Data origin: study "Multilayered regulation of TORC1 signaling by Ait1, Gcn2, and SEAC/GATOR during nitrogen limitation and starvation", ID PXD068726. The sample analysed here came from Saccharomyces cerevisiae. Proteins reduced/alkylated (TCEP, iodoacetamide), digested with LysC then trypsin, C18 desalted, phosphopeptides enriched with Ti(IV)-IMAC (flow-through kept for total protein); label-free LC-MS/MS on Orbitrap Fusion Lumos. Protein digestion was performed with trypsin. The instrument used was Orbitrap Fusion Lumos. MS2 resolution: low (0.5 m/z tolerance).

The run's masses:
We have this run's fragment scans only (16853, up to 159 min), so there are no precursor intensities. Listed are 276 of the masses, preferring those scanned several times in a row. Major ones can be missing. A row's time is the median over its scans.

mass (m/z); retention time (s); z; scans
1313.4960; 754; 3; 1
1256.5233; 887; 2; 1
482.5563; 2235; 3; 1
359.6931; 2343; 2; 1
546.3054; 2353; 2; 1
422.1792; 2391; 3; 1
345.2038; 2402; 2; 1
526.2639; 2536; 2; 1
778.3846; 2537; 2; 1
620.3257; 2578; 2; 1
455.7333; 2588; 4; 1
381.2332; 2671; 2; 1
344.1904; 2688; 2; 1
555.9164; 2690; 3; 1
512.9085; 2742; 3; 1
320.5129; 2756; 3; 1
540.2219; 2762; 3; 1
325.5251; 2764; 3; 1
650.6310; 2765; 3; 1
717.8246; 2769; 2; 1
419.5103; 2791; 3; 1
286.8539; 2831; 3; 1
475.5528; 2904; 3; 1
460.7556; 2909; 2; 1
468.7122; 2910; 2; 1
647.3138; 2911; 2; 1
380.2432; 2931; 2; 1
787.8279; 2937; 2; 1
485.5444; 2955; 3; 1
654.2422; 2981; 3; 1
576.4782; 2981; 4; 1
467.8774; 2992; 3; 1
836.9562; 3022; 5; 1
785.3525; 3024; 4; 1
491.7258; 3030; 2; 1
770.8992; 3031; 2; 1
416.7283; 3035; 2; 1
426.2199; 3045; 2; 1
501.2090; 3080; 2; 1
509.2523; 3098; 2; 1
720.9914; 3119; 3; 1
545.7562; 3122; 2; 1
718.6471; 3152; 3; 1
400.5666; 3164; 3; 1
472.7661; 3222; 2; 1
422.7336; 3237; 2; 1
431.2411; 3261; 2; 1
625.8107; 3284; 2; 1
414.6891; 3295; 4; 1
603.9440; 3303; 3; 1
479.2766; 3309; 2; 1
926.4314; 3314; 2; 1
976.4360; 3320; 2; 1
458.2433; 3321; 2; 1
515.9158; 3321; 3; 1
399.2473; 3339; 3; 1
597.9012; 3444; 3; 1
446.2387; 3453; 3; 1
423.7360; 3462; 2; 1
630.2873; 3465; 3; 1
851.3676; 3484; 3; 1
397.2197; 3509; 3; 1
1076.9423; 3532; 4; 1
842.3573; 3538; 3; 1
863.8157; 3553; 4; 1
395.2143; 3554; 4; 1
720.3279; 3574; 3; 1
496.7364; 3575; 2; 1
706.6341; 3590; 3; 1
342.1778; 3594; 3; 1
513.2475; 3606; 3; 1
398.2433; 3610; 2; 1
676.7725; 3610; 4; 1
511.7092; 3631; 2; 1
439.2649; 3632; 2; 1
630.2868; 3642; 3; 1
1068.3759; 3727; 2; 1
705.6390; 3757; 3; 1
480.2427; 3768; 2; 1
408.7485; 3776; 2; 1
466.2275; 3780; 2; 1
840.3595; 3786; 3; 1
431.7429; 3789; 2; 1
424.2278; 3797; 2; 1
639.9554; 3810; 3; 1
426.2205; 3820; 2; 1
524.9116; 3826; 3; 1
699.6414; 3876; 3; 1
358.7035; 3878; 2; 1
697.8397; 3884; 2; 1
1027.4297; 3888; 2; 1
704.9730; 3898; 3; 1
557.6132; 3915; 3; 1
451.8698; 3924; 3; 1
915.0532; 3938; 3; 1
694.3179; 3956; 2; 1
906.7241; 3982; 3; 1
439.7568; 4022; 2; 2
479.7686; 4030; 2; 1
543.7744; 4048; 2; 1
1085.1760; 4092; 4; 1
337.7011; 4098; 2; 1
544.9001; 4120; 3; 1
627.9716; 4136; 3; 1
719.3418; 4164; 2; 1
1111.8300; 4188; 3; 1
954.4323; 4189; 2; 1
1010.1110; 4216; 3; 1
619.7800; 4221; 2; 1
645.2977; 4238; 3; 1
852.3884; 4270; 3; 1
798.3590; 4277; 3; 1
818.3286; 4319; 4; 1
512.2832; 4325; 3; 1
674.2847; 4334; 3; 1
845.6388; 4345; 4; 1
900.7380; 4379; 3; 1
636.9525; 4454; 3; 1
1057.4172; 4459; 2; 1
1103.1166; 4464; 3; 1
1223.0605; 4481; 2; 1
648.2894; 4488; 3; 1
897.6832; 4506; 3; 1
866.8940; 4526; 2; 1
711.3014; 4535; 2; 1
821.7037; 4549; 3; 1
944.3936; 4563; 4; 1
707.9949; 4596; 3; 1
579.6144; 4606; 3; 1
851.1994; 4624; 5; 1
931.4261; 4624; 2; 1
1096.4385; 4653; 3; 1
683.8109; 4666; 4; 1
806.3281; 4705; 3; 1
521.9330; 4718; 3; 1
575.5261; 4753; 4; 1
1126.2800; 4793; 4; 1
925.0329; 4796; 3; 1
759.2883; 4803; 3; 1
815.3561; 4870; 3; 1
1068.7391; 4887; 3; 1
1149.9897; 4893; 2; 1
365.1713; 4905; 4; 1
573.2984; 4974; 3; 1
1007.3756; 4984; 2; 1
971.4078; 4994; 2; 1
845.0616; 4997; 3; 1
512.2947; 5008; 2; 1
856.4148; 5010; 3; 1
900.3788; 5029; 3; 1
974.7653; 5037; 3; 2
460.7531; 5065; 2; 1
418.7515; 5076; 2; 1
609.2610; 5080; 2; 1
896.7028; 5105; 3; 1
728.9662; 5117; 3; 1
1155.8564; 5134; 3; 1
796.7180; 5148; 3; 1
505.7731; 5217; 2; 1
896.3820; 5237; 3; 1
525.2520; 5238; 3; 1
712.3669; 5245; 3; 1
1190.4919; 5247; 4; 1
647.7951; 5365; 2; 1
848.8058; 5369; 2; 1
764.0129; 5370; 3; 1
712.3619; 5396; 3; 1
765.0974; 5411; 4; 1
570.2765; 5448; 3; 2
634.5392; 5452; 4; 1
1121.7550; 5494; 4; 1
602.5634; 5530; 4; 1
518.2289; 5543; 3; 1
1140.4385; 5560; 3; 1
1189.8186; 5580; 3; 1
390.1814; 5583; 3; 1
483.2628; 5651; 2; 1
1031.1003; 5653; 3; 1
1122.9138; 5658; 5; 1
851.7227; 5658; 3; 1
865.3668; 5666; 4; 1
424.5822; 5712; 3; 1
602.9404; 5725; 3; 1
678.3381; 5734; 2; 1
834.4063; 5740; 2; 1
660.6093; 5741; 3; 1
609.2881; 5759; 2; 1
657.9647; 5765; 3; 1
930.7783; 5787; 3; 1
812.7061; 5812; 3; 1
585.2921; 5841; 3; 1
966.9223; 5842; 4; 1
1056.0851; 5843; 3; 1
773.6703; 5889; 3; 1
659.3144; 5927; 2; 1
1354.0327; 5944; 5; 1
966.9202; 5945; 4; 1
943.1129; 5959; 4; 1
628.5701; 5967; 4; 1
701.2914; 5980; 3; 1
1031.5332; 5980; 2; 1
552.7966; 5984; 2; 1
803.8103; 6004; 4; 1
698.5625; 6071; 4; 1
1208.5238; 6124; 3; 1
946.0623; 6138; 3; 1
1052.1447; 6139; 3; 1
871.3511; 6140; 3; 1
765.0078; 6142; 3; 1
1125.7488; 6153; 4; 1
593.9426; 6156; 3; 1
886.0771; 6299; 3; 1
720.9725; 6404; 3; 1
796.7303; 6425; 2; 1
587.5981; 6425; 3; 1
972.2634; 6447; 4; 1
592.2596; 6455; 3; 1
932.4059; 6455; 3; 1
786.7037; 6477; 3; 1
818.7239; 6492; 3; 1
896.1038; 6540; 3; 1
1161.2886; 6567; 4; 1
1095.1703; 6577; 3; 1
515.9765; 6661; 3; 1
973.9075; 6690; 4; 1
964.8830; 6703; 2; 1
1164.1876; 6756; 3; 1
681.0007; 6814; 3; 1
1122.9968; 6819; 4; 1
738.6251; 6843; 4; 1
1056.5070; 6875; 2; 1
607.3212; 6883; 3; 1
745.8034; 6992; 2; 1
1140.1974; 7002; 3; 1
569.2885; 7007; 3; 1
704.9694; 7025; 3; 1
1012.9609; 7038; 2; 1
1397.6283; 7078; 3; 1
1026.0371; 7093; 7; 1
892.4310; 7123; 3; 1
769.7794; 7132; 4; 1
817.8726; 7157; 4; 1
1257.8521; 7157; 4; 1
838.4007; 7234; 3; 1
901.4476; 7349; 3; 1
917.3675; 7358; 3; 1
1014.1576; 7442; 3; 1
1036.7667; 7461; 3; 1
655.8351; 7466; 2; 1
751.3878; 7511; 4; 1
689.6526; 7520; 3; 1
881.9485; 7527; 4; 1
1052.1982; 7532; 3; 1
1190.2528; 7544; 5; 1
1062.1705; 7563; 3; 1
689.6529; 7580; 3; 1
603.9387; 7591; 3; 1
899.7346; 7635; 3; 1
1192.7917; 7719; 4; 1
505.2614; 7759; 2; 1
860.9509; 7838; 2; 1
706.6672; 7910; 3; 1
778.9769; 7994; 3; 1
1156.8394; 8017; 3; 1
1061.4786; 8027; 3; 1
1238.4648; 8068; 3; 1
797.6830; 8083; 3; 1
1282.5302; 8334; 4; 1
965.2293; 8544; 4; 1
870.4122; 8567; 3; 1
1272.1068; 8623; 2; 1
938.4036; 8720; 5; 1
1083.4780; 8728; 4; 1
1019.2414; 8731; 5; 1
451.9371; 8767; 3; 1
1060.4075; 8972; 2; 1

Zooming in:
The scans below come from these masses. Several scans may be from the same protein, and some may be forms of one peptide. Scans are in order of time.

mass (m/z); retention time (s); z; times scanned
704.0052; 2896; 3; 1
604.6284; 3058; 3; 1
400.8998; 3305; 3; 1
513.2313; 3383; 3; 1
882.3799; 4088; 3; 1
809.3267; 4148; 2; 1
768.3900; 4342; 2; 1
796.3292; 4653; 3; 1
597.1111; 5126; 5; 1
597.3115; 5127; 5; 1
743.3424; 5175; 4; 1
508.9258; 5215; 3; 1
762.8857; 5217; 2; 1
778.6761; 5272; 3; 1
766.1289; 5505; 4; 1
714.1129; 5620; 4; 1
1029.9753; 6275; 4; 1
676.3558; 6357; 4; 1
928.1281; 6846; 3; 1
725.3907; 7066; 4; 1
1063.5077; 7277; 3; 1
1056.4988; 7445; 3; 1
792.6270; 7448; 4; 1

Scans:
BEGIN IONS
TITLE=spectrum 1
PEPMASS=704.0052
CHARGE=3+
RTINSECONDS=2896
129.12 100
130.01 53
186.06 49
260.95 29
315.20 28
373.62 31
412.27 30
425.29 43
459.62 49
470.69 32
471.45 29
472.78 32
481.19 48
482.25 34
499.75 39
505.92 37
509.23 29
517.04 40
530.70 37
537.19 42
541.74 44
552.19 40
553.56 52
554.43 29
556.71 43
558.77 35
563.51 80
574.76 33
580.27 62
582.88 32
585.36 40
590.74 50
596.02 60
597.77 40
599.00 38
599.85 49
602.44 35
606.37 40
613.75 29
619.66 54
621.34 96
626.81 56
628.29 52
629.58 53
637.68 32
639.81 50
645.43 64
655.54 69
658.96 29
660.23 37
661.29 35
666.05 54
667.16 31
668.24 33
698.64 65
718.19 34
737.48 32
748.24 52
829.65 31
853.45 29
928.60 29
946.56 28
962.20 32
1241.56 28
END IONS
Peak annotations: 129.12 is y1-H2O | 260.95 is y2 | 481.19 is b4 | 580.27 is b5 | 629.58 is y11^2 | 639.81 is b12^2 | 718.19 is y6 | 853.45 is b8
Likeliest peptide: KNS[Phospho]AVTTAPAQKDDVENNK 35%; alternatively none of these 65%
Protein: CRE-binding bZIP protein SKO1 (SKO1, Q02100), if the peptide is right

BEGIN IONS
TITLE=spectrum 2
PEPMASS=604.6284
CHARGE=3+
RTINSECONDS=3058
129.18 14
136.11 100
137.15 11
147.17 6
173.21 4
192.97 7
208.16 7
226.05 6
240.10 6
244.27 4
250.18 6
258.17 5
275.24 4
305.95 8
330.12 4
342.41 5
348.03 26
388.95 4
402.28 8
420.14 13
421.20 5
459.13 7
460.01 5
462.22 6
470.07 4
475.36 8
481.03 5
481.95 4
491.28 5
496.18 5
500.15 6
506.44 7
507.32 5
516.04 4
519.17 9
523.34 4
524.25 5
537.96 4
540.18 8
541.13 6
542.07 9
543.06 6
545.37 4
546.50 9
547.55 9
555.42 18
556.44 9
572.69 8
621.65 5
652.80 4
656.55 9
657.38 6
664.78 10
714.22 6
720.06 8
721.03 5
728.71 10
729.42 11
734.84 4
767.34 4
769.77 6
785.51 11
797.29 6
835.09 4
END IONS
Peak annotations: 129.18 is y1-H2O | 147.17 is y1 | 240.10 is b3-H2O | 275.24 is y2 | 475.36 is y4 | 491.28 is b10-H3PO4^2 | 519.17 is y13^3 | 540.18 is b10^2 | 656.55 is y11^2 | 664.78 is y12-H3PO4^2 | 785.51 is y14-H3PO4^2 | 797.29 is b8-H3PO4
Likeliest peptide: GSLQDRAS[Phospho]PSEETVKK 85%; alternatively GSLQDRASPS[Phospho]EETVKK 5%
Protein: Zinc finger transcription factor YRM1 (YRM1, Q12340)

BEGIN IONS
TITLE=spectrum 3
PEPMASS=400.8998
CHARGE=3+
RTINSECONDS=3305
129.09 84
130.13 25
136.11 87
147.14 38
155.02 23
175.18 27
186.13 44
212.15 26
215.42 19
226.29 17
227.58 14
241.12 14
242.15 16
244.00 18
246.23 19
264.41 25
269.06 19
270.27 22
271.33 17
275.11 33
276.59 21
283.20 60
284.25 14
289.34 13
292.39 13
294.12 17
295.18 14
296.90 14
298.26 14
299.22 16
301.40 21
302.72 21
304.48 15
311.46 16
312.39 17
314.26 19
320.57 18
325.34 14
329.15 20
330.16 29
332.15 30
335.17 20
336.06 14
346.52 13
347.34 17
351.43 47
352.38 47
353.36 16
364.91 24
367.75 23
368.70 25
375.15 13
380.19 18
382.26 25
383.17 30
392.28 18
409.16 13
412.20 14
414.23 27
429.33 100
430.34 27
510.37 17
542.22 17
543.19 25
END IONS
Peak annotations: 129.09 is y1-H2O | 136.11 is Y immonium | 147.14 is y1 | 242.15 is b2 | 275.11 is y2 | 299.22 is b3 | 332.15 is y3 | 429.33 is y4 | 430.34 is y4 M+1 | 510.37 is b5
Likeliest peptide: IQGPNYVPGKK 85%; alternatively none of these 15%
Protein: Elongation factor 2 (EFT1, P32324)

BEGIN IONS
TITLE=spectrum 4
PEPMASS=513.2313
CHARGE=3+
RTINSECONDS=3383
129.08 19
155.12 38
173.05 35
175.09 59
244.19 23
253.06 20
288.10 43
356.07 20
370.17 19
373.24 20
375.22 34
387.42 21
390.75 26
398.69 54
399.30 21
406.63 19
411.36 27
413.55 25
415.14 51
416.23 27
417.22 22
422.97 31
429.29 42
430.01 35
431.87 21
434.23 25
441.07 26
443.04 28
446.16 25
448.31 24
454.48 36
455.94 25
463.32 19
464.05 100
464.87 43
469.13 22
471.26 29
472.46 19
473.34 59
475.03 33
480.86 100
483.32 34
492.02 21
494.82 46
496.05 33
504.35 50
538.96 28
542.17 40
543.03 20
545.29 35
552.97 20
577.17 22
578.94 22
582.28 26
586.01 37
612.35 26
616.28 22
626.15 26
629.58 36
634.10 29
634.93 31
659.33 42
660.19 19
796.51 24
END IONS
Peak annotations: 175.09 is y1 | 253.06 is a2 | 288.10 is y2 | 398.69 is y6^2 | 448.31 is b9-H3PO4^2 | 463.32 is y7^2 | 480.86 is prec-H3PO4^3 | 492.02 is y8^2 | 542.17 is y9^2 | 545.29 is y4 | 586.01 is y10^2 | 629.58 is y11^2 | 659.33 is y5 | 660.19 is y5 M+1 | 796.51 is y6
Likeliest peptide: S[Phospho]LSSTGEHNQELR 90%; alternatively SLS[Phospho]STGEHNQELR 5%
Protein: Nitrogen permease regulator 3 (NPR3, P38742)

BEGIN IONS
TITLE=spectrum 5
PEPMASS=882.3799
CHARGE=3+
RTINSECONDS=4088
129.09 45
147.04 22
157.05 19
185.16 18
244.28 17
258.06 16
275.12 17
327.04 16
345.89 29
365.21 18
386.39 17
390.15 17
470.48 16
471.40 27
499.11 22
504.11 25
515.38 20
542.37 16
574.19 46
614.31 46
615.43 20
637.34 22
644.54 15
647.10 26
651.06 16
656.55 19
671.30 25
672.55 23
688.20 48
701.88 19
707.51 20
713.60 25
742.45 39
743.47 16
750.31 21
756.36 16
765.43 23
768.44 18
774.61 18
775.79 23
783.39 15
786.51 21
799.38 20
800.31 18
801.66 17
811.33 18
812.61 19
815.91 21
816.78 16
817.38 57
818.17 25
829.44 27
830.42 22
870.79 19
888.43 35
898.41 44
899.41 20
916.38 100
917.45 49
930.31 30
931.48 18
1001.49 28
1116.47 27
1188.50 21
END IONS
Peak annotations: 129.09 is y1-H2O | 147.04 is y1 | 258.06 is b2 or y2-H2O | 390.15 is y3 | 504.11 is y4 | 614.31 is b5 | 615.43 is b5 M+1 | 671.30 is b6 | 688.20 is y6-H3PO4 | 742.45 is b7 | 743.47 is b7 M+1 | 811.33 is b8-H2O | 817.38 is y7-H3PO4 | 829.44 is b8 | 888.43 is a9 | 898.41 is b9-H2O | 916.38 is b9 | 917.45 is b9 M+1 | 930.31 is b18^2 or y8-H3PO4 | 1001.49 is y9-H3PO4 | 1116.47 is y10-H3PO4
Likeliest peptide: TRQIDGASSPSSNEDALES[Phospho]DNNEK selected as M+1 98%
Protein: Polyamine transporter 3 (TPO3, Q06451)

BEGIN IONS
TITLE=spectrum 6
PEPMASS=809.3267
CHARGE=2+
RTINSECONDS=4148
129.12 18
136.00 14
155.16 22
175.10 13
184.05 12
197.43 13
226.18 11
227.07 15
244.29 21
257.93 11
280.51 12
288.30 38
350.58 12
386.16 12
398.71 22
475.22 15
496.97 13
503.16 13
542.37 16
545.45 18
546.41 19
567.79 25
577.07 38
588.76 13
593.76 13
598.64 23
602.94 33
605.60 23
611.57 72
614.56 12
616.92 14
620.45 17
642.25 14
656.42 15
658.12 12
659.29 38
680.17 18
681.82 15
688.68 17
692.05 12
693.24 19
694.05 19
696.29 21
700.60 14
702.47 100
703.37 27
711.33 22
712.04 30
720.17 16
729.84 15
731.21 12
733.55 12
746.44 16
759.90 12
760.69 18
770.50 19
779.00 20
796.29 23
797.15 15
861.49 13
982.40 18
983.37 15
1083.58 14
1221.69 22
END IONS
Compared with scan 4, the neutral mass is about 79.97 Da heavier. Recurring here: scan 4's y1, y2, y4, y5, y6, y6^2 and y9^2.
Peak annotations: 175.10 is y1 | 288.30 is y2 | 398.71 is y6^2 | 542.37 is y9^2 | 545.45 is y4 | 577.07 is y10-H3PO4^2 | 616.92 is b11-H3PO4^2 or y10-H2O^2 | 620.45 is y11-H3PO4^2 | 642.25 is y5-NH3 | 659.29 is y5 | 693.24 is b6 | 796.29 is y6 | 797.15 is y6 M+1 | 982.40 is y8 | 1083.58 is y9
Likeliest peptide: S[Phospho]LSS[Phospho]TGEHNQELR 55%; alternatively S[Phospho]LS[Phospho]STGEHNQELR 30%; alternatively SLS[Phospho]S[Phospho]TGEHNQELR 10%
Protein: Nitrogen permease regulator 3 (NPR3, P38742)

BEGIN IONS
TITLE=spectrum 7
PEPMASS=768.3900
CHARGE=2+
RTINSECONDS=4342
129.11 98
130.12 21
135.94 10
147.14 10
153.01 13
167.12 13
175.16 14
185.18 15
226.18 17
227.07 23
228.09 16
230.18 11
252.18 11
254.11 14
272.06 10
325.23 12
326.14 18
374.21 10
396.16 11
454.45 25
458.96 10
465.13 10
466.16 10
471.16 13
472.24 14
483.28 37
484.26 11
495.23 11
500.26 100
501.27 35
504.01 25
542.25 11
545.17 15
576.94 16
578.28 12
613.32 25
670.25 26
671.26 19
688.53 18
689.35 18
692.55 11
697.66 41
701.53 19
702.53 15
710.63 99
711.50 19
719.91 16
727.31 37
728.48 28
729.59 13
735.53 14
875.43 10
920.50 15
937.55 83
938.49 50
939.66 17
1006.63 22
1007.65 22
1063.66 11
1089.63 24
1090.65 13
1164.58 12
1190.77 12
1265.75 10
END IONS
Peak annotations: 175.16 is y1 | 230.18 is b2 | 272.06 is y2-NH3 | 483.28 is y5-NH3 | 484.26 is y5-NH3 M+1 | 500.26 is y5 | 504.01 is y10-H3PO4^2 | 613.32 is y6 | 727.31 is y7 | 920.50 is y9-NH3 | 937.55 is y9 | 938.49 is y9 M+1 | 1006.63 is y10-H3PO4 | 1190.77 is b11
Likeliest peptide: KTTTS[Phospho]PINIPGGNR 75%; alternatively KTT[Phospho]TSPINIPGGNR 15%; alternatively KTTT[Phospho]SPINIPGGNR 10%
Protein: PHO85 cyclin-7 (PCL7, P40186)

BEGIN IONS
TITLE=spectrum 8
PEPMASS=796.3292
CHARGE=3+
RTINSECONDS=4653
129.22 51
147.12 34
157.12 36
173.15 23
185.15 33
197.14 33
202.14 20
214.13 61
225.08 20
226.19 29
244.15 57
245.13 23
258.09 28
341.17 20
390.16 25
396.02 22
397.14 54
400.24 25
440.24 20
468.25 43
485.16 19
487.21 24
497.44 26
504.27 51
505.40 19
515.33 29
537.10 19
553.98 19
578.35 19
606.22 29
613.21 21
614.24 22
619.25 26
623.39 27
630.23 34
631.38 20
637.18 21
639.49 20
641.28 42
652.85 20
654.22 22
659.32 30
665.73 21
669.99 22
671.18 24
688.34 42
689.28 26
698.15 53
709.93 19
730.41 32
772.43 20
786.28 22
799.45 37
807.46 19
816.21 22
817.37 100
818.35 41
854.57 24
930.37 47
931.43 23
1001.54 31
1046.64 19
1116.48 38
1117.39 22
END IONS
Peak annotations: 129.22 is y1-H2O | 147.12 is y1 | 214.13 is a2 | 225.08 is b2-NH3 | 258.09 is y2-H2O | 390.16 is y3 | 468.25 is b5-NH3 | 485.16 is b5 | 487.21 is y4-NH3 | 504.27 is y4 | 505.40 is y4 M+1 | 578.35 is b12-H2O^2 | 619.25 is y5 | 623.39 is y11-H3PO4^2 | 641.28 is b7-H2O | 659.32 is b7 | 688.34 is y6-H3PO4 | 786.28 is y6 | 807.46 is y14-H2O^2 | 816.21 is y14^2 or y15-H3PO4^2 | 817.37 is y7-H3PO4 | 818.35 is y7-H3PO4 M+1 | 930.37 is b10 or y8-H3PO4 | 1001.54 is y9-H3PO4 | 1116.48 is y10-H3PO4 | 1117.39 is y10-H3PO4 M+1
Likeliest peptide: QIDGASSPSSNEDALES[Phospho]DNNEK 95%
Protein: Polyamine transporter 3 (TPO3, Q06451)

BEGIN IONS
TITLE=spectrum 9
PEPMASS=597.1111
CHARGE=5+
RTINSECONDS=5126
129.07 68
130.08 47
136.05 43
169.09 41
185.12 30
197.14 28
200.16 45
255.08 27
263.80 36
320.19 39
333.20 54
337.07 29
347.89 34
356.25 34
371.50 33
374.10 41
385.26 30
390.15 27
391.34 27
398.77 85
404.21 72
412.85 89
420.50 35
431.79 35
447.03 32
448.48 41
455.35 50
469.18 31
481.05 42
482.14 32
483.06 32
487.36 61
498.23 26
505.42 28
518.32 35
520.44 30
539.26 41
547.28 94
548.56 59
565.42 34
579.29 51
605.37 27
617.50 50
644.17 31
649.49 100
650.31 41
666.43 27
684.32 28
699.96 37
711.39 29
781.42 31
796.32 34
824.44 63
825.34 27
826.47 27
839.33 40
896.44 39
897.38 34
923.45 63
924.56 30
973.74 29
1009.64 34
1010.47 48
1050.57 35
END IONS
Peak annotations: 129.07 is y1-H2O | 505.42 is y9^2 | 518.32 is y4 | 579.29 is y15^3 | 605.37 is y5 | 649.49 is y18^3 | 711.39 is b7-H3PO4 | 839.33 is y7 | 896.44 is y8 | 923.45 is b8 | 924.56 is b8 M+1 | 973.74 is y18^2 | 1009.64 is y9
Likeliest peptide: KTTTS[Phospho]PINIPGGNRDNLIIGPHSHSFK 75%; alternatively KT[Phospho]TTSPINIPGGNRDNLIIGPHSHSFK 10%; alternatively KTTT[Phospho]SPINIPGGNRDNLIIGPHSHSFK 10%; alternatively KTT[Phospho]TSPINIPGGNRDNLIIGPHSHSFK 5%
Protein: PHO85 cyclin-7 (PCL7, P40186)

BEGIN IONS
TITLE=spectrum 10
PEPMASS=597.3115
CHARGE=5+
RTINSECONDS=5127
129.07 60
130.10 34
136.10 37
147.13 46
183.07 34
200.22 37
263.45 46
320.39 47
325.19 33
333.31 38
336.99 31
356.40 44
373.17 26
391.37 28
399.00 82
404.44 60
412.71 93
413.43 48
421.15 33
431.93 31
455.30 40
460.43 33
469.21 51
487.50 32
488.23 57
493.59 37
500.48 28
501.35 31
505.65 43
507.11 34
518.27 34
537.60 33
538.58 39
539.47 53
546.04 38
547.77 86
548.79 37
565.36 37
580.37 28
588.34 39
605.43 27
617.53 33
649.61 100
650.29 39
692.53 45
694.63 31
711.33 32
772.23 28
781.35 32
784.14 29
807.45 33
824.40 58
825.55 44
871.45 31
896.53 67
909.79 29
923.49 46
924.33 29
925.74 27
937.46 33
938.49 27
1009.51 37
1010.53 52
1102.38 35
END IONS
Peak annotations: 147.13 is y1 | 356.40 is b7-H3PO4^2 | 413.43 is b8-H3PO4^2 | 518.27 is y4 | 605.43 is y5 | 649.61 is y18^3 | 896.53 is y8 | 923.49 is b8 | 924.33 is b8 M+1 | 1009.51 is y9
Likeliest peptide: KTTTS[Phospho]PINIPGGNRDNLIIGPHSHSFK selected as M+1 70%; alternatively KTTT[Phospho]SPINIPGGNRDNLIIGPHSHSFK selected as M+1 5%; alternatively KT[Phospho]TTSPINIPGGNRDNLIIGPHSHSFK selected as M+1 5%; alternatively KTT[Phospho]TSPINIPGGNRDNLIIGPHSHSFK selected as M+1 5%
Protein: PHO85 cyclin-7 (PCL7, P40186)

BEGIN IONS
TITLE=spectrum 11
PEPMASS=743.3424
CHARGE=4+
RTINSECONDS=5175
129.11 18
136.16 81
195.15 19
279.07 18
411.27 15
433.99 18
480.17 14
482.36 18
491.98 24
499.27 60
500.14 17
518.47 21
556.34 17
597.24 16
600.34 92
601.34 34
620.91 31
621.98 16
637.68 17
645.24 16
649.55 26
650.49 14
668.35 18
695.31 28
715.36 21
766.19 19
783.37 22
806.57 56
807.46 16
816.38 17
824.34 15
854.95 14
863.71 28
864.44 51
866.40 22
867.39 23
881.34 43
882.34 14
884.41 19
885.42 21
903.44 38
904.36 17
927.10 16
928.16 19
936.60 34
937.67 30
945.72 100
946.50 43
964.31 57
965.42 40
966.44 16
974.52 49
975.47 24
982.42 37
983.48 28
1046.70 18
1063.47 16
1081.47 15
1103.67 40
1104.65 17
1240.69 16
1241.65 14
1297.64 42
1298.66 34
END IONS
Peak annotations: 136.16 is Y immonium | 411.27 is b4-H3PO4 | 499.27 is y4 | 500.14 is y4 M+1 | 597.24 is b6-H3PO4 | 600.34 is y5 | 601.34 is y5 M+1 | 620.91 is y11^2 | 649.55 is y12^2 | 668.35 is b7-H3PO4 | 695.31 is b6 | 715.36 is y6 | 766.19 is b7 | 783.37 is b8-H3PO4 | 806.57 is y15^2 | 816.38 is y7 | 854.95 is y16-H2O^2 | 881.34 is b8 | 882.34 is b8 M+1 | 884.41 is b9-H3PO4 | 885.42 is y8-H2O or b17-H3PO4^2 | 903.44 is y8 | 904.36 is y8 M+1 | 945.72 is y17^2 | 974.52 is y9 | 975.47 is y9 M+1 | 982.42 is b9 | 1063.47 is b10-H2O | 1081.47 is b10 | 1240.69 is y11 | 1241.65 is y11 M+1 | 1297.64 is y12 | 1298.66 is y12 M+1
Likeliest peptide: KVNS[Phospho]GEADTVYDSNIGHEASTDTPNLR 99%
Protein: Nitrogen permease regulator 3 (NPR3, P38742)

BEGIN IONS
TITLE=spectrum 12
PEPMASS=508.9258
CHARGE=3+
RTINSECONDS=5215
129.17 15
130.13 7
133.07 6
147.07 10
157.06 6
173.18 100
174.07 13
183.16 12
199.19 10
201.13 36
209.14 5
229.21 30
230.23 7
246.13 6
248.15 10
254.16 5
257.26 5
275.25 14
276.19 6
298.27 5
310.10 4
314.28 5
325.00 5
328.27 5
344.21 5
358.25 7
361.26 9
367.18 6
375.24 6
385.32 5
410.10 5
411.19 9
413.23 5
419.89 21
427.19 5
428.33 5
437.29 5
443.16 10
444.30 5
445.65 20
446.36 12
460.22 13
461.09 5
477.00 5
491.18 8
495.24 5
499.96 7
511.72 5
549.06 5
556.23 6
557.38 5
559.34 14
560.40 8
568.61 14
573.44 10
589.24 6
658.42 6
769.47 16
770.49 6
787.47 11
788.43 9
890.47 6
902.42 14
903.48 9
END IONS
Peak annotations: 129.17 is y1-H2O | 147.07 is y1 | 173.18 is a2 | 183.16 is b2-H2O | 201.13 is b2 | 275.25 is y2 | 314.28 is b3 | 385.32 is y7^2 | 411.19 is b4-H2O | 419.89 is y8-H3PO4^2 | 499.96 is y9-H3PO4^2 | 573.44 is y5 | 589.24 is b5 | 769.47 is y7 | 770.49 is y7 M+1
Likeliest peptide: SLLDC[Carbamidomethyl]S[Phospho]PVQAVKK 99%
Protein: PHO85 cyclin-7 (PCL7, P40186)

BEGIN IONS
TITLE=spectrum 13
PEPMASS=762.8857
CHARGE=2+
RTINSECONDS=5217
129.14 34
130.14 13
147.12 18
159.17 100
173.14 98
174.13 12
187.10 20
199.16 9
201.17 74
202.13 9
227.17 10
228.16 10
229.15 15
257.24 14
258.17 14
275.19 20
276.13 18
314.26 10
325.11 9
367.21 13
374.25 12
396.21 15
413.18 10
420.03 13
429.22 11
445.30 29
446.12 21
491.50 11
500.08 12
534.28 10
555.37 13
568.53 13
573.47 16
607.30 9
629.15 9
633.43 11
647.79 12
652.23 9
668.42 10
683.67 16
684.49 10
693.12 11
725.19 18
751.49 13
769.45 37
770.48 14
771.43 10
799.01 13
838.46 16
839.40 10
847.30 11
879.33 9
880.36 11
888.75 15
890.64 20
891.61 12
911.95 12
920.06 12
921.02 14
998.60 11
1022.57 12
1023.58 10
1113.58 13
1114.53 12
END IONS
Same neutral mass as scan 12, at another charge and at about the same time. Recurring here: scan 12's b2, b3, y1, y2, y5 and y7.
Peak annotations: 129.14 is y1-H2O | 147.12 is y1 | 173.14 is a2 | 201.17 is b2 | 257.24 is y2-H2O | 258.17 is y2-NH3 | 275.19 is y2 | 314.26 is b3 | 374.25 is y3 | 429.22 is b4 | 445.30 is y4 | 555.37 is y5-H2O | 573.47 is y5 | 769.45 is y7 | 770.48 is y7 M+1 | 838.46 is y8-H3PO4 | 839.40 is y8-H3PO4 M+1 | 998.60 is y9-H3PO4 | 1113.58 is y10-H3PO4
Likeliest peptide: SLLDC[Carbamidomethyl]S[Phospho]PVQAVKK 99%
Protein: PHO85 cyclin-7 (PCL7, P40186)

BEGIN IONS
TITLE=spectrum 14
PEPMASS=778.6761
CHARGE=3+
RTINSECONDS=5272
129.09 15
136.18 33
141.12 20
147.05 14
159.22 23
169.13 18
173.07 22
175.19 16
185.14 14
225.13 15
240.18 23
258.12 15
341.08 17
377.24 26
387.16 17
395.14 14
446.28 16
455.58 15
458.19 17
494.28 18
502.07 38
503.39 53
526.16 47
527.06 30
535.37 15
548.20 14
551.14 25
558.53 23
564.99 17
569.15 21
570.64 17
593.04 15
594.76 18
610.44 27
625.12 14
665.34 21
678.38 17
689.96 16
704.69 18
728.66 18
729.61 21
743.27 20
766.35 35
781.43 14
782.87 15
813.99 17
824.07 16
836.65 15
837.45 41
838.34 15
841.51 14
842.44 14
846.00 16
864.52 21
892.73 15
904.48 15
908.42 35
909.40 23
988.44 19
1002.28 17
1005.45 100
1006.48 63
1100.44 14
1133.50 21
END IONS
Peak annotations: 136.18 is Y immonium | 175.19 is y1 | 225.13 is b2 | 395.14 is y3 | 494.28 is y4 | 503.39 is y10^2 | 665.34 is y6 | 766.35 is y7 | 813.99 is y16-H3PO4^2 | 837.45 is y8 | 838.34 is y8 M+1 | 908.42 is y9 | 909.40 is y9 M+1 | 988.44 is y10-NH3 | 1005.45 is y10 | 1006.48 is y10 M+1
Likeliest peptide: SHANTVGS[Phospho]QS[Phospho]SIPAATNGVGYR 30%; alternatively SHANTVGS[Phospho]QSS[Phospho]IPAATNGVGYR 15%; alternatively SHANT[Phospho]VGSQS[Phospho]SIPAATNGVGYR 15%; alternatively SHANTVGSQS[Phospho]S[Phospho]IPAATNGVGYR 10%; alternatively none of these 30%
Protein: Nitrogen permease regulator 3 (NPR3, P38742), if the peptide is right

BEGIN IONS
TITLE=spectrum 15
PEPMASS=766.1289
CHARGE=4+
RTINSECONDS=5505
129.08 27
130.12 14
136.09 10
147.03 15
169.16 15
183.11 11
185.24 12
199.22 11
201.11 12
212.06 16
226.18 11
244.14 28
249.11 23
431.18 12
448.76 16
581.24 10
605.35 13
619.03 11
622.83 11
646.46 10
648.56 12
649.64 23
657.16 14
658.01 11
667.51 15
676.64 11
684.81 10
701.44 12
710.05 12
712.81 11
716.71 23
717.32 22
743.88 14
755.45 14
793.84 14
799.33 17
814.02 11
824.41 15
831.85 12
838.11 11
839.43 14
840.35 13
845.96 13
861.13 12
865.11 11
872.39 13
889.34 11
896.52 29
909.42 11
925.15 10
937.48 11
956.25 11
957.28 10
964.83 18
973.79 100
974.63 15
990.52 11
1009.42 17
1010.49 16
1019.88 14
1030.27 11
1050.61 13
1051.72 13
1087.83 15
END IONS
Peak annotations: 129.08 is y1-H2O | 147.03 is y1 | 212.06 is b2-H3PO4 | 581.24 is b5-H3PO4 | 605.35 is y5 | 799.33 is b14^2 | 839.43 is y7 | 865.11 is b16-H3PO4^2 | 889.34 is b7 | 896.52 is y8 or y16^2 | 925.15 is y17^2 | 973.79 is y18^2 | 1009.42 is y9 | 1030.27 is y19^2
Likeliest peptide: KT[Phospho]TTS[Phospho]PINIPGGNRDNLIIGPHSHSFK 40%; alternatively KTTT[Phospho]S[Phospho]PINIPGGNRDNLIIGPHSHSFK 25%; alternatively KTT[Phospho]TS[Phospho]PINIPGGNRDNLIIGPHSHSFK 20%; alternatively KT[Phospho]TT[Phospho]SPINIPGGNRDNLIIGPHSHSFK 5%
Protein: PHO85 cyclin-7 (PCL7, P40186)

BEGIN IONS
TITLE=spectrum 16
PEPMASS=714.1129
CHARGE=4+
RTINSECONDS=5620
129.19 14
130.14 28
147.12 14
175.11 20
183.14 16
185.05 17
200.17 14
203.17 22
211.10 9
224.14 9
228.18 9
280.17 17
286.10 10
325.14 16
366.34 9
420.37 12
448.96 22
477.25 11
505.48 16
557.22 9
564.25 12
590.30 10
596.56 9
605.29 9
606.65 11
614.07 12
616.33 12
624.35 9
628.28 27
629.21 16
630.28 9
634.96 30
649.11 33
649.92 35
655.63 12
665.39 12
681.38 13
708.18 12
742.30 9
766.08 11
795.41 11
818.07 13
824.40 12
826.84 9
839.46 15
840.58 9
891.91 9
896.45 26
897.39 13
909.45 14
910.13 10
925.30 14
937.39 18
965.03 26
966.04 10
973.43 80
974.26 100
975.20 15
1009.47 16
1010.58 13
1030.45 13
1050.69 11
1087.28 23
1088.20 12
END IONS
Peak annotations: 129.19 is y1-H2O | 130.14 is y1-NH3 | 147.12 is y1 | 175.11 is a2 | 185.05 is b2-H2O | 203.17 is b2 | 286.10 is b3-H2O | 420.37 is y7^2 | 448.96 is y8^2 | 505.48 is y9^2 | 605.29 is y5 | 681.38 is b6 | 742.30 is y6 | 795.41 is b7 or y22^3 | 839.46 is y7 | 840.58 is y7 M+1 | 896.45 is y8 or y16^2 | 925.30 is y17^2 | 973.43 is y18^2 | 1009.47 is y9 | 1010.58 is y9 M+1 | 1030.45 is y19^2 | 1087.28 is y20^2
Likeliest peptide: TTTS[Phospho]PINIPGGNRDNLIIGPHSHSFK 60%; alternatively TTT[Phospho]SPINIPGGNRDNLIIGPHSHSFK 15%; alternatively TT[Phospho]TSPINIPGGNRDNLIIGPHSHSFK 5%; alternatively none of these 20%
Protein: PHO85 cyclin-7 (PCL7, P40186)

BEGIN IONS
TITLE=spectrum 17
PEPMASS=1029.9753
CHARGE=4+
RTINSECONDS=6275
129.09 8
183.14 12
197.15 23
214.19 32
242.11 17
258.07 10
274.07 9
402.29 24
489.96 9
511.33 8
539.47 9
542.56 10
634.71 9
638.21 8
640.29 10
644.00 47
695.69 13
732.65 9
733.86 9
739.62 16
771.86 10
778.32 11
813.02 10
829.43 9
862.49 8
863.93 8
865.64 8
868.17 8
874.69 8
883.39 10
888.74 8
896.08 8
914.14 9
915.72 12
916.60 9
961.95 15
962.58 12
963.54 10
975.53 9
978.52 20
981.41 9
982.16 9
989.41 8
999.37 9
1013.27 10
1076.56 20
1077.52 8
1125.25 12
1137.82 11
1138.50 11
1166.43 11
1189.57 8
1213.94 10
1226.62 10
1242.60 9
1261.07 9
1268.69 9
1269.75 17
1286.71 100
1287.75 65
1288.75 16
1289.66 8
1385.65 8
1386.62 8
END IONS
Peak annotations: 129.09 is y1-H2O | 214.19 is a2 | 242.11 is b2 | 402.29 is y3 | 640.29 is b6 | 644.00 is y11^2 | 961.95 is y16^2 | 962.58 is y8 | 1013.27 is y18-H3PO4^2 | 1076.56 is y9 | 1268.69 is y11-H2O | 1286.71 is y11 | 1287.75 is y11 M+1 | 1385.65 is y12 | 1386.62 is y12 M+1
Likeliest peptide: QLGPPFEHASNNDNAGDTEAES[Phospho]LQEVPLNTETNDVRK 85%; alternatively none of these 15%
Protein: Membrane-anchored lipid-binding protein LAM5 (LAM5, P43560)

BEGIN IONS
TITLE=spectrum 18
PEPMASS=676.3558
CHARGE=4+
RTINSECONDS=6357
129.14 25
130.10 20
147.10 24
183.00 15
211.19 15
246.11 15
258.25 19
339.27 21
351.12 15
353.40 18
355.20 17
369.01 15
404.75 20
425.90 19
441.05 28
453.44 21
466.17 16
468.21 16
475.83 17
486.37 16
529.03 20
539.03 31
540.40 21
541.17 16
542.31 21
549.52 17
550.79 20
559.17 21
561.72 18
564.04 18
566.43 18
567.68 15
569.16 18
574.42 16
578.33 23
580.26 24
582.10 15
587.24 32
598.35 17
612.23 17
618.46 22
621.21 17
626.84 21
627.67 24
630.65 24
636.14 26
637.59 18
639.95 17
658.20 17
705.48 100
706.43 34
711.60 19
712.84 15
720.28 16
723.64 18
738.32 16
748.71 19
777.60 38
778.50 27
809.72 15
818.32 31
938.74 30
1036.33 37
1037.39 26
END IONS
Peak annotations: 129.14 is a1 or y1-H2O | 147.10 is y1 | 246.11 is y2 | 339.27 is b3-H2O | 542.31 is b5 | 587.24 is y5 | 598.35 is b12-H3PO4^2 | 705.48 is y12^2 | 777.60 is y14^2 | 818.32 is b7-H2O | 1036.33 is b9 | 1037.39 is b9 M+1
Likeliest peptide: RISNAT[Phospho]IAEIGSPLQQVEKPDEVK 50%; alternatively RIS[Phospho]NATIAEIGSPLQQVEKPDEVK 35%
Protein: Membrane-anchored lipid-binding protein LAM5 (LAM5, P43560)

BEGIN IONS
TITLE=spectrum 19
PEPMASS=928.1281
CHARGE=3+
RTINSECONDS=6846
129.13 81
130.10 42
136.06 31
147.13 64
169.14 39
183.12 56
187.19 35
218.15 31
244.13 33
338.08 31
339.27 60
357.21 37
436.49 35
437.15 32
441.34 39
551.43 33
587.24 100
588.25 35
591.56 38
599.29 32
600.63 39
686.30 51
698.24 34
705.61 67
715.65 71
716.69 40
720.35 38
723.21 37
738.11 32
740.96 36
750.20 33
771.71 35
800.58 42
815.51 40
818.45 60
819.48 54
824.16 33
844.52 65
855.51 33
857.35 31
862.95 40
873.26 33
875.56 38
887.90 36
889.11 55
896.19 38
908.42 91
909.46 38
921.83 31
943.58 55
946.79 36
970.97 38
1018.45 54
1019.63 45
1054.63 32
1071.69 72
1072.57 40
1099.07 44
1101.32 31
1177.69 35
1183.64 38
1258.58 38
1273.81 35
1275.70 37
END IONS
Peak annotations: 129.13 is a1 or y1-H2O | 147.13 is y1 | 339.27 is b3-H3PO4 | 437.15 is b3 | 551.43 is b4 | 587.24 is y5 | 588.25 is y5 M+1 | 705.61 is y12^2 | 715.65 is y6 | 716.69 is y6 M+1 | 844.52 is y7 | 943.58 is y8 | 1071.69 is y9 | 1072.57 is y9 M+1
Likeliest peptide: RIS[Phospho]NATIAEIGS[Phospho]PLQQVEKPDEVK 65%; alternatively RIS[Phospho]NAT[Phospho]IAEIGSPLQQVEKPDEVK 30%
Protein: Membrane-anchored lipid-binding protein LAM5 (LAM5, P43560)

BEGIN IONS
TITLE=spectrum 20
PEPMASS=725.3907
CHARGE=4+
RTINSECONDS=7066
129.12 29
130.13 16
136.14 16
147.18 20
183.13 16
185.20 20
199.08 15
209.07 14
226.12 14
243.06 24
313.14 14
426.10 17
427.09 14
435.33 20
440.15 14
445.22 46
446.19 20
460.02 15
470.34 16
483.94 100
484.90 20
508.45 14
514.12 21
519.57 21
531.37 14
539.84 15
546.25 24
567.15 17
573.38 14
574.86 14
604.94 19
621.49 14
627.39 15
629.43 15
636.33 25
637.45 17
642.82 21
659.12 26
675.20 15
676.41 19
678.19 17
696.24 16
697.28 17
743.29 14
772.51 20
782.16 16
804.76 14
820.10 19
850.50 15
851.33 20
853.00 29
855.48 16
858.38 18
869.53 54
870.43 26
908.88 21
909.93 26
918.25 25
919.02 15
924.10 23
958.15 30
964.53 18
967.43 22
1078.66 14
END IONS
Peak annotations: 129.12 is y1-H2O | 147.18 is y1 | 226.12 is b2-H2O | 313.14 is b3-H3PO4 | 435.33 is y9^2 | 445.22 is y5 | 483.94 is y10^2 | 546.25 is y6 | 567.15 is a5 | 772.51 is y8 | 869.53 is y9 | 870.43 is y9 M+1 | 958.15 is b17-H2O^2 | 967.43 is b17^2
Likeliest peptide: KDS[Phospho]PSFLPGQQRPTIISPPILTPGGSK 70%; alternatively KDSPSFLPGQQRPTIIS[Phospho]PPILTPGGSK 20%; alternatively KDSPS[Phospho]FLPGQQRPTIISPPILTPGGSK 10%
Protein: CRE-binding bZIP protein SKO1 (SKO1, Q02100)

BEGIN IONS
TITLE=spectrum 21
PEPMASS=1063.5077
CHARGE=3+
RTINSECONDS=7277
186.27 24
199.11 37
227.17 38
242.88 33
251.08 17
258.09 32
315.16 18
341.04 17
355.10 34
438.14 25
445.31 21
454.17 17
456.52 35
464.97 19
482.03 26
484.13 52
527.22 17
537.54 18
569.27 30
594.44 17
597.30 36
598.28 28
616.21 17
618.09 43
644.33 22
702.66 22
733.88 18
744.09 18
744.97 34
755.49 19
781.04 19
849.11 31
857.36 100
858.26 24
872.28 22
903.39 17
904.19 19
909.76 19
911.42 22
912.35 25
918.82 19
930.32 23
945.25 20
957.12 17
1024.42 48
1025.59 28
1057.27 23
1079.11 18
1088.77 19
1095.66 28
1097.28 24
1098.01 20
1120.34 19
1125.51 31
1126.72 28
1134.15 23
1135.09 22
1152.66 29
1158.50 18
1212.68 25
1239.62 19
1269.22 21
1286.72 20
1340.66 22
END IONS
Peak annotations: nothing assigned
Likeliest peptide: none found

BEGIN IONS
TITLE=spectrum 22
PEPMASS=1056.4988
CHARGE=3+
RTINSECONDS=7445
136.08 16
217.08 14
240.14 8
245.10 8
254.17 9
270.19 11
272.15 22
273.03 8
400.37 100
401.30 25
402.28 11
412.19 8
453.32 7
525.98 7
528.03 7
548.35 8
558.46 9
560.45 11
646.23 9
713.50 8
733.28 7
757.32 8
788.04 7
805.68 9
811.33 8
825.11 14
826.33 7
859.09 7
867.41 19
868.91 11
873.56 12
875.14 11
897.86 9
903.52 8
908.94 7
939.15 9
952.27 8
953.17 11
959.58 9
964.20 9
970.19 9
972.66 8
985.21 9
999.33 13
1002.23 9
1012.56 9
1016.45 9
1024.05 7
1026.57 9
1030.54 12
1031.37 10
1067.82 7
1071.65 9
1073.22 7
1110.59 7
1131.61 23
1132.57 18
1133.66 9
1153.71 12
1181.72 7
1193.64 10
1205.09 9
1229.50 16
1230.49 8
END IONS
Peak annotations: 136.08 is Y immonium | 270.19 is b2 | 400.37 is y3 | 401.30 is y3 M+1 | 713.50 is y6 | 867.41 is y8 | 873.56 is b15^2 | 1012.56 is y9-H2O | 1016.45 is b9-H3PO4 | 1030.54 is y9 | 1131.61 is b10-H3PO4 | 1132.57 is b10-H3PO4 M+1 | 1193.64 is y10 | 1229.50 is b10 | 1230.49 is b10 M+1
Likeliest peptide: RLS[Phospho]SLSEFNDPFSNAEVYYGPPTDPRK selected as M+1 30%; alternatively RLSS[Phospho]LSEFNDPFSNAEVYYGPPTDPRK selected as M+1 30%; alternatively RLSSLS[Phospho]EFNDPFSNAEVYYGPPTDPRK selected as M+1 25%
Protein: Cytosolic neutral trehalase (NTH1, P32356)

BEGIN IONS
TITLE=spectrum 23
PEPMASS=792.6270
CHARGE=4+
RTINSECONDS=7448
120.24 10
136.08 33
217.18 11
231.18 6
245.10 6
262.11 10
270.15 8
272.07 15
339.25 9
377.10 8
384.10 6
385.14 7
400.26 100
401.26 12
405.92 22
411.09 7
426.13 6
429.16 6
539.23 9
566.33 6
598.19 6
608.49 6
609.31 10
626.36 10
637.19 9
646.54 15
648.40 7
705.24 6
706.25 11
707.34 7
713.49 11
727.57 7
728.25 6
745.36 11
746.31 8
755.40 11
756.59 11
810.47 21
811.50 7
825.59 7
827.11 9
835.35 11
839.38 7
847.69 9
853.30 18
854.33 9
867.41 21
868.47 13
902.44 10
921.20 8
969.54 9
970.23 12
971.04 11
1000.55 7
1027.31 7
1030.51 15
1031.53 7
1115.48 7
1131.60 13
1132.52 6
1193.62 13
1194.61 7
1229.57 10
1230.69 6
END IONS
Peak annotations: 120.24 is F immonium | 136.08 is Y immonium | 270.15 is b2 or b5-H3PO4^2 | 339.25 is b3-H3PO4 | 400.26 is y3 | 401.26 is y3 M+1 | 405.92 is y7^2 | 426.13 is b4-H3PO4 | 566.33 is b10-H3PO4^2 | 609.31 is a5 | 626.36 is b6-H3PO4 | 637.19 is b5 | 706.25 is b6-H2O | 713.49 is y6 | 755.40 is b7-H3PO4 | 810.47 is y7 | 811.50 is y7 M+1 | 835.35 is b7-H2O | 847.69 is y15^2 | 853.30 is b7 | 854.33 is b7 M+1 | 867.41 is y8 | 868.47 is y8 M+1 | 902.44 is b8-H3PO4 | 921.20 is y16^2 | 969.54 is y17^2 | 1000.55 is b8 | 1030.51 is y9 | 1031.53 is y9 M+1 | 1131.60 is b10-H3PO4 | 1132.52 is b10-H3PO4 M+1 | 1193.62 is y10 | 1194.61 is y10 M+1 | 1229.57 is b10 | 1230.69 is b10 M+1
Likeliest peptide: RLS[Phospho]SLSEFNDPFSNAEVYYGPPTDPRK selected as M+1 65%; alternatively RLSS[Phospho]LSEFNDPFSNAEVYYGPPTDPRK selected as M+1 30%
Protein: Cytosolic neutral trehalase (NTH1, P32356)

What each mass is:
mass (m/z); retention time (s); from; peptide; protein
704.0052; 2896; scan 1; KNS[Phospho]AVTTAPAQKDDVENNK (only a guess); SKO1, if the peptide is right
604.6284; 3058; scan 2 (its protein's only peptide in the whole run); GSLQDRAS[Phospho]PSEETVKK (site uncertain); YRM1 (rests on one peptide)
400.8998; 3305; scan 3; IQGPNYVPGKK; EFT1
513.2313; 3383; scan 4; S[Phospho]LSSTGEHNQELR (site uncertain); NPR3
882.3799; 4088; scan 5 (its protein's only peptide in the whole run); TRQIDGASSPSSNEDALES[Phospho]DNNEK selected as M+1; TPO3 (rests on one peptide)
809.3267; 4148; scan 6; S[Phospho]LSS[Phospho]TGEHNQELR (site uncertain); NPR3
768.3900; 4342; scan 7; KTTTS[Phospho]PINIPGGNR (site uncertain); PCL7
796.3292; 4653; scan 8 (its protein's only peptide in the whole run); QIDGASSPSSNEDALES[Phospho]DNNEK; TPO3 (rests on one peptide)
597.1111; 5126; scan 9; KTTTS[Phospho]PINIPGGNRDNLIIGPHSHSFK (site uncertain); PCL7
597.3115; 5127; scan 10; KTTTS[Phospho]PINIPGGNRDNLIIGPHSHSFK selected as M+1 (site uncertain); PCL7
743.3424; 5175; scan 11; KVNS[Phospho]GEADTVYDSNIGHEASTDTPNLR; NPR3
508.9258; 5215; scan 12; SLLDC[Carbamidomethyl]S[Phospho]PVQAVKK; PCL7
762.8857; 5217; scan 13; SLLDC[Carbamidomethyl]S[Phospho]PVQAVKK; PCL7
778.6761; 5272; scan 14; SHANTVGS[Phospho]QS[Phospho]SIPAATNGVGYR (only a guess); NPR3, if the peptide is right
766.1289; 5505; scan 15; KT[Phospho]TTS[Phospho]PINIPGGNRDNLIIGPHSHSFK (site uncertain); PCL7
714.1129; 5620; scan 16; TTTS[Phospho]PINIPGGNRDNLIIGPHSHSFK (site uncertain); PCL7
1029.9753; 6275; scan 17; QLGPPFEHASNNDNAGDTEAES[Phospho]LQEVPLNTETNDVRK; LAM5
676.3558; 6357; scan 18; RISNAT[Phospho]IAEIGSPLQQVEKPDEVK (site uncertain); LAM5
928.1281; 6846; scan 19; RIS[Phospho]NATIAEIGS[Phospho]PLQQVEKPDEVK (site uncertain); LAM5
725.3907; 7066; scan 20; KDS[Phospho]PSFLPGQQRPTIISPPILTPGGSK (site uncertain); SKO1
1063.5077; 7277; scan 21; no label; -
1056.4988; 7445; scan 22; RLS[Phospho]SLSEFNDPFSNAEVYYGPPTDPRK selected as M+1 (site uncertain); NTH1
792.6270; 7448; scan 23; RLS[Phospho]SLSEFNDPFSNAEVYYGPPTDPRK selected as M+1 (site uncertain); NTH1

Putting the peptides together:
- Scans 4, 6 and 11: 2 peptides of Nitrogen permease regulator 3 (NPR3, P38742). These scans cover residues 312-324 and 483-509 of its 1146 residues. Scan 14 may belong here too.
- Scans 5 and 8: 2 peptides of Polyamine transporter 3 (TPO3, Q06451). These scans cover residues 114-137 of its 622 residues.
- Scans 7, 9, 10, 12, 13, 15 and 16: 4 peptides of PHO85 cyclin-7 (PCL7, P40186). These scans cover residues 9-35 and 64-76 of its 285 residues.
- Scans 17, 18 and 19: 2 peptides of Membrane-anchored lipid-binding protein LAM5 (LAM5, P43560). These scans cover residues 22-58 and 138-161 of its 674 residues.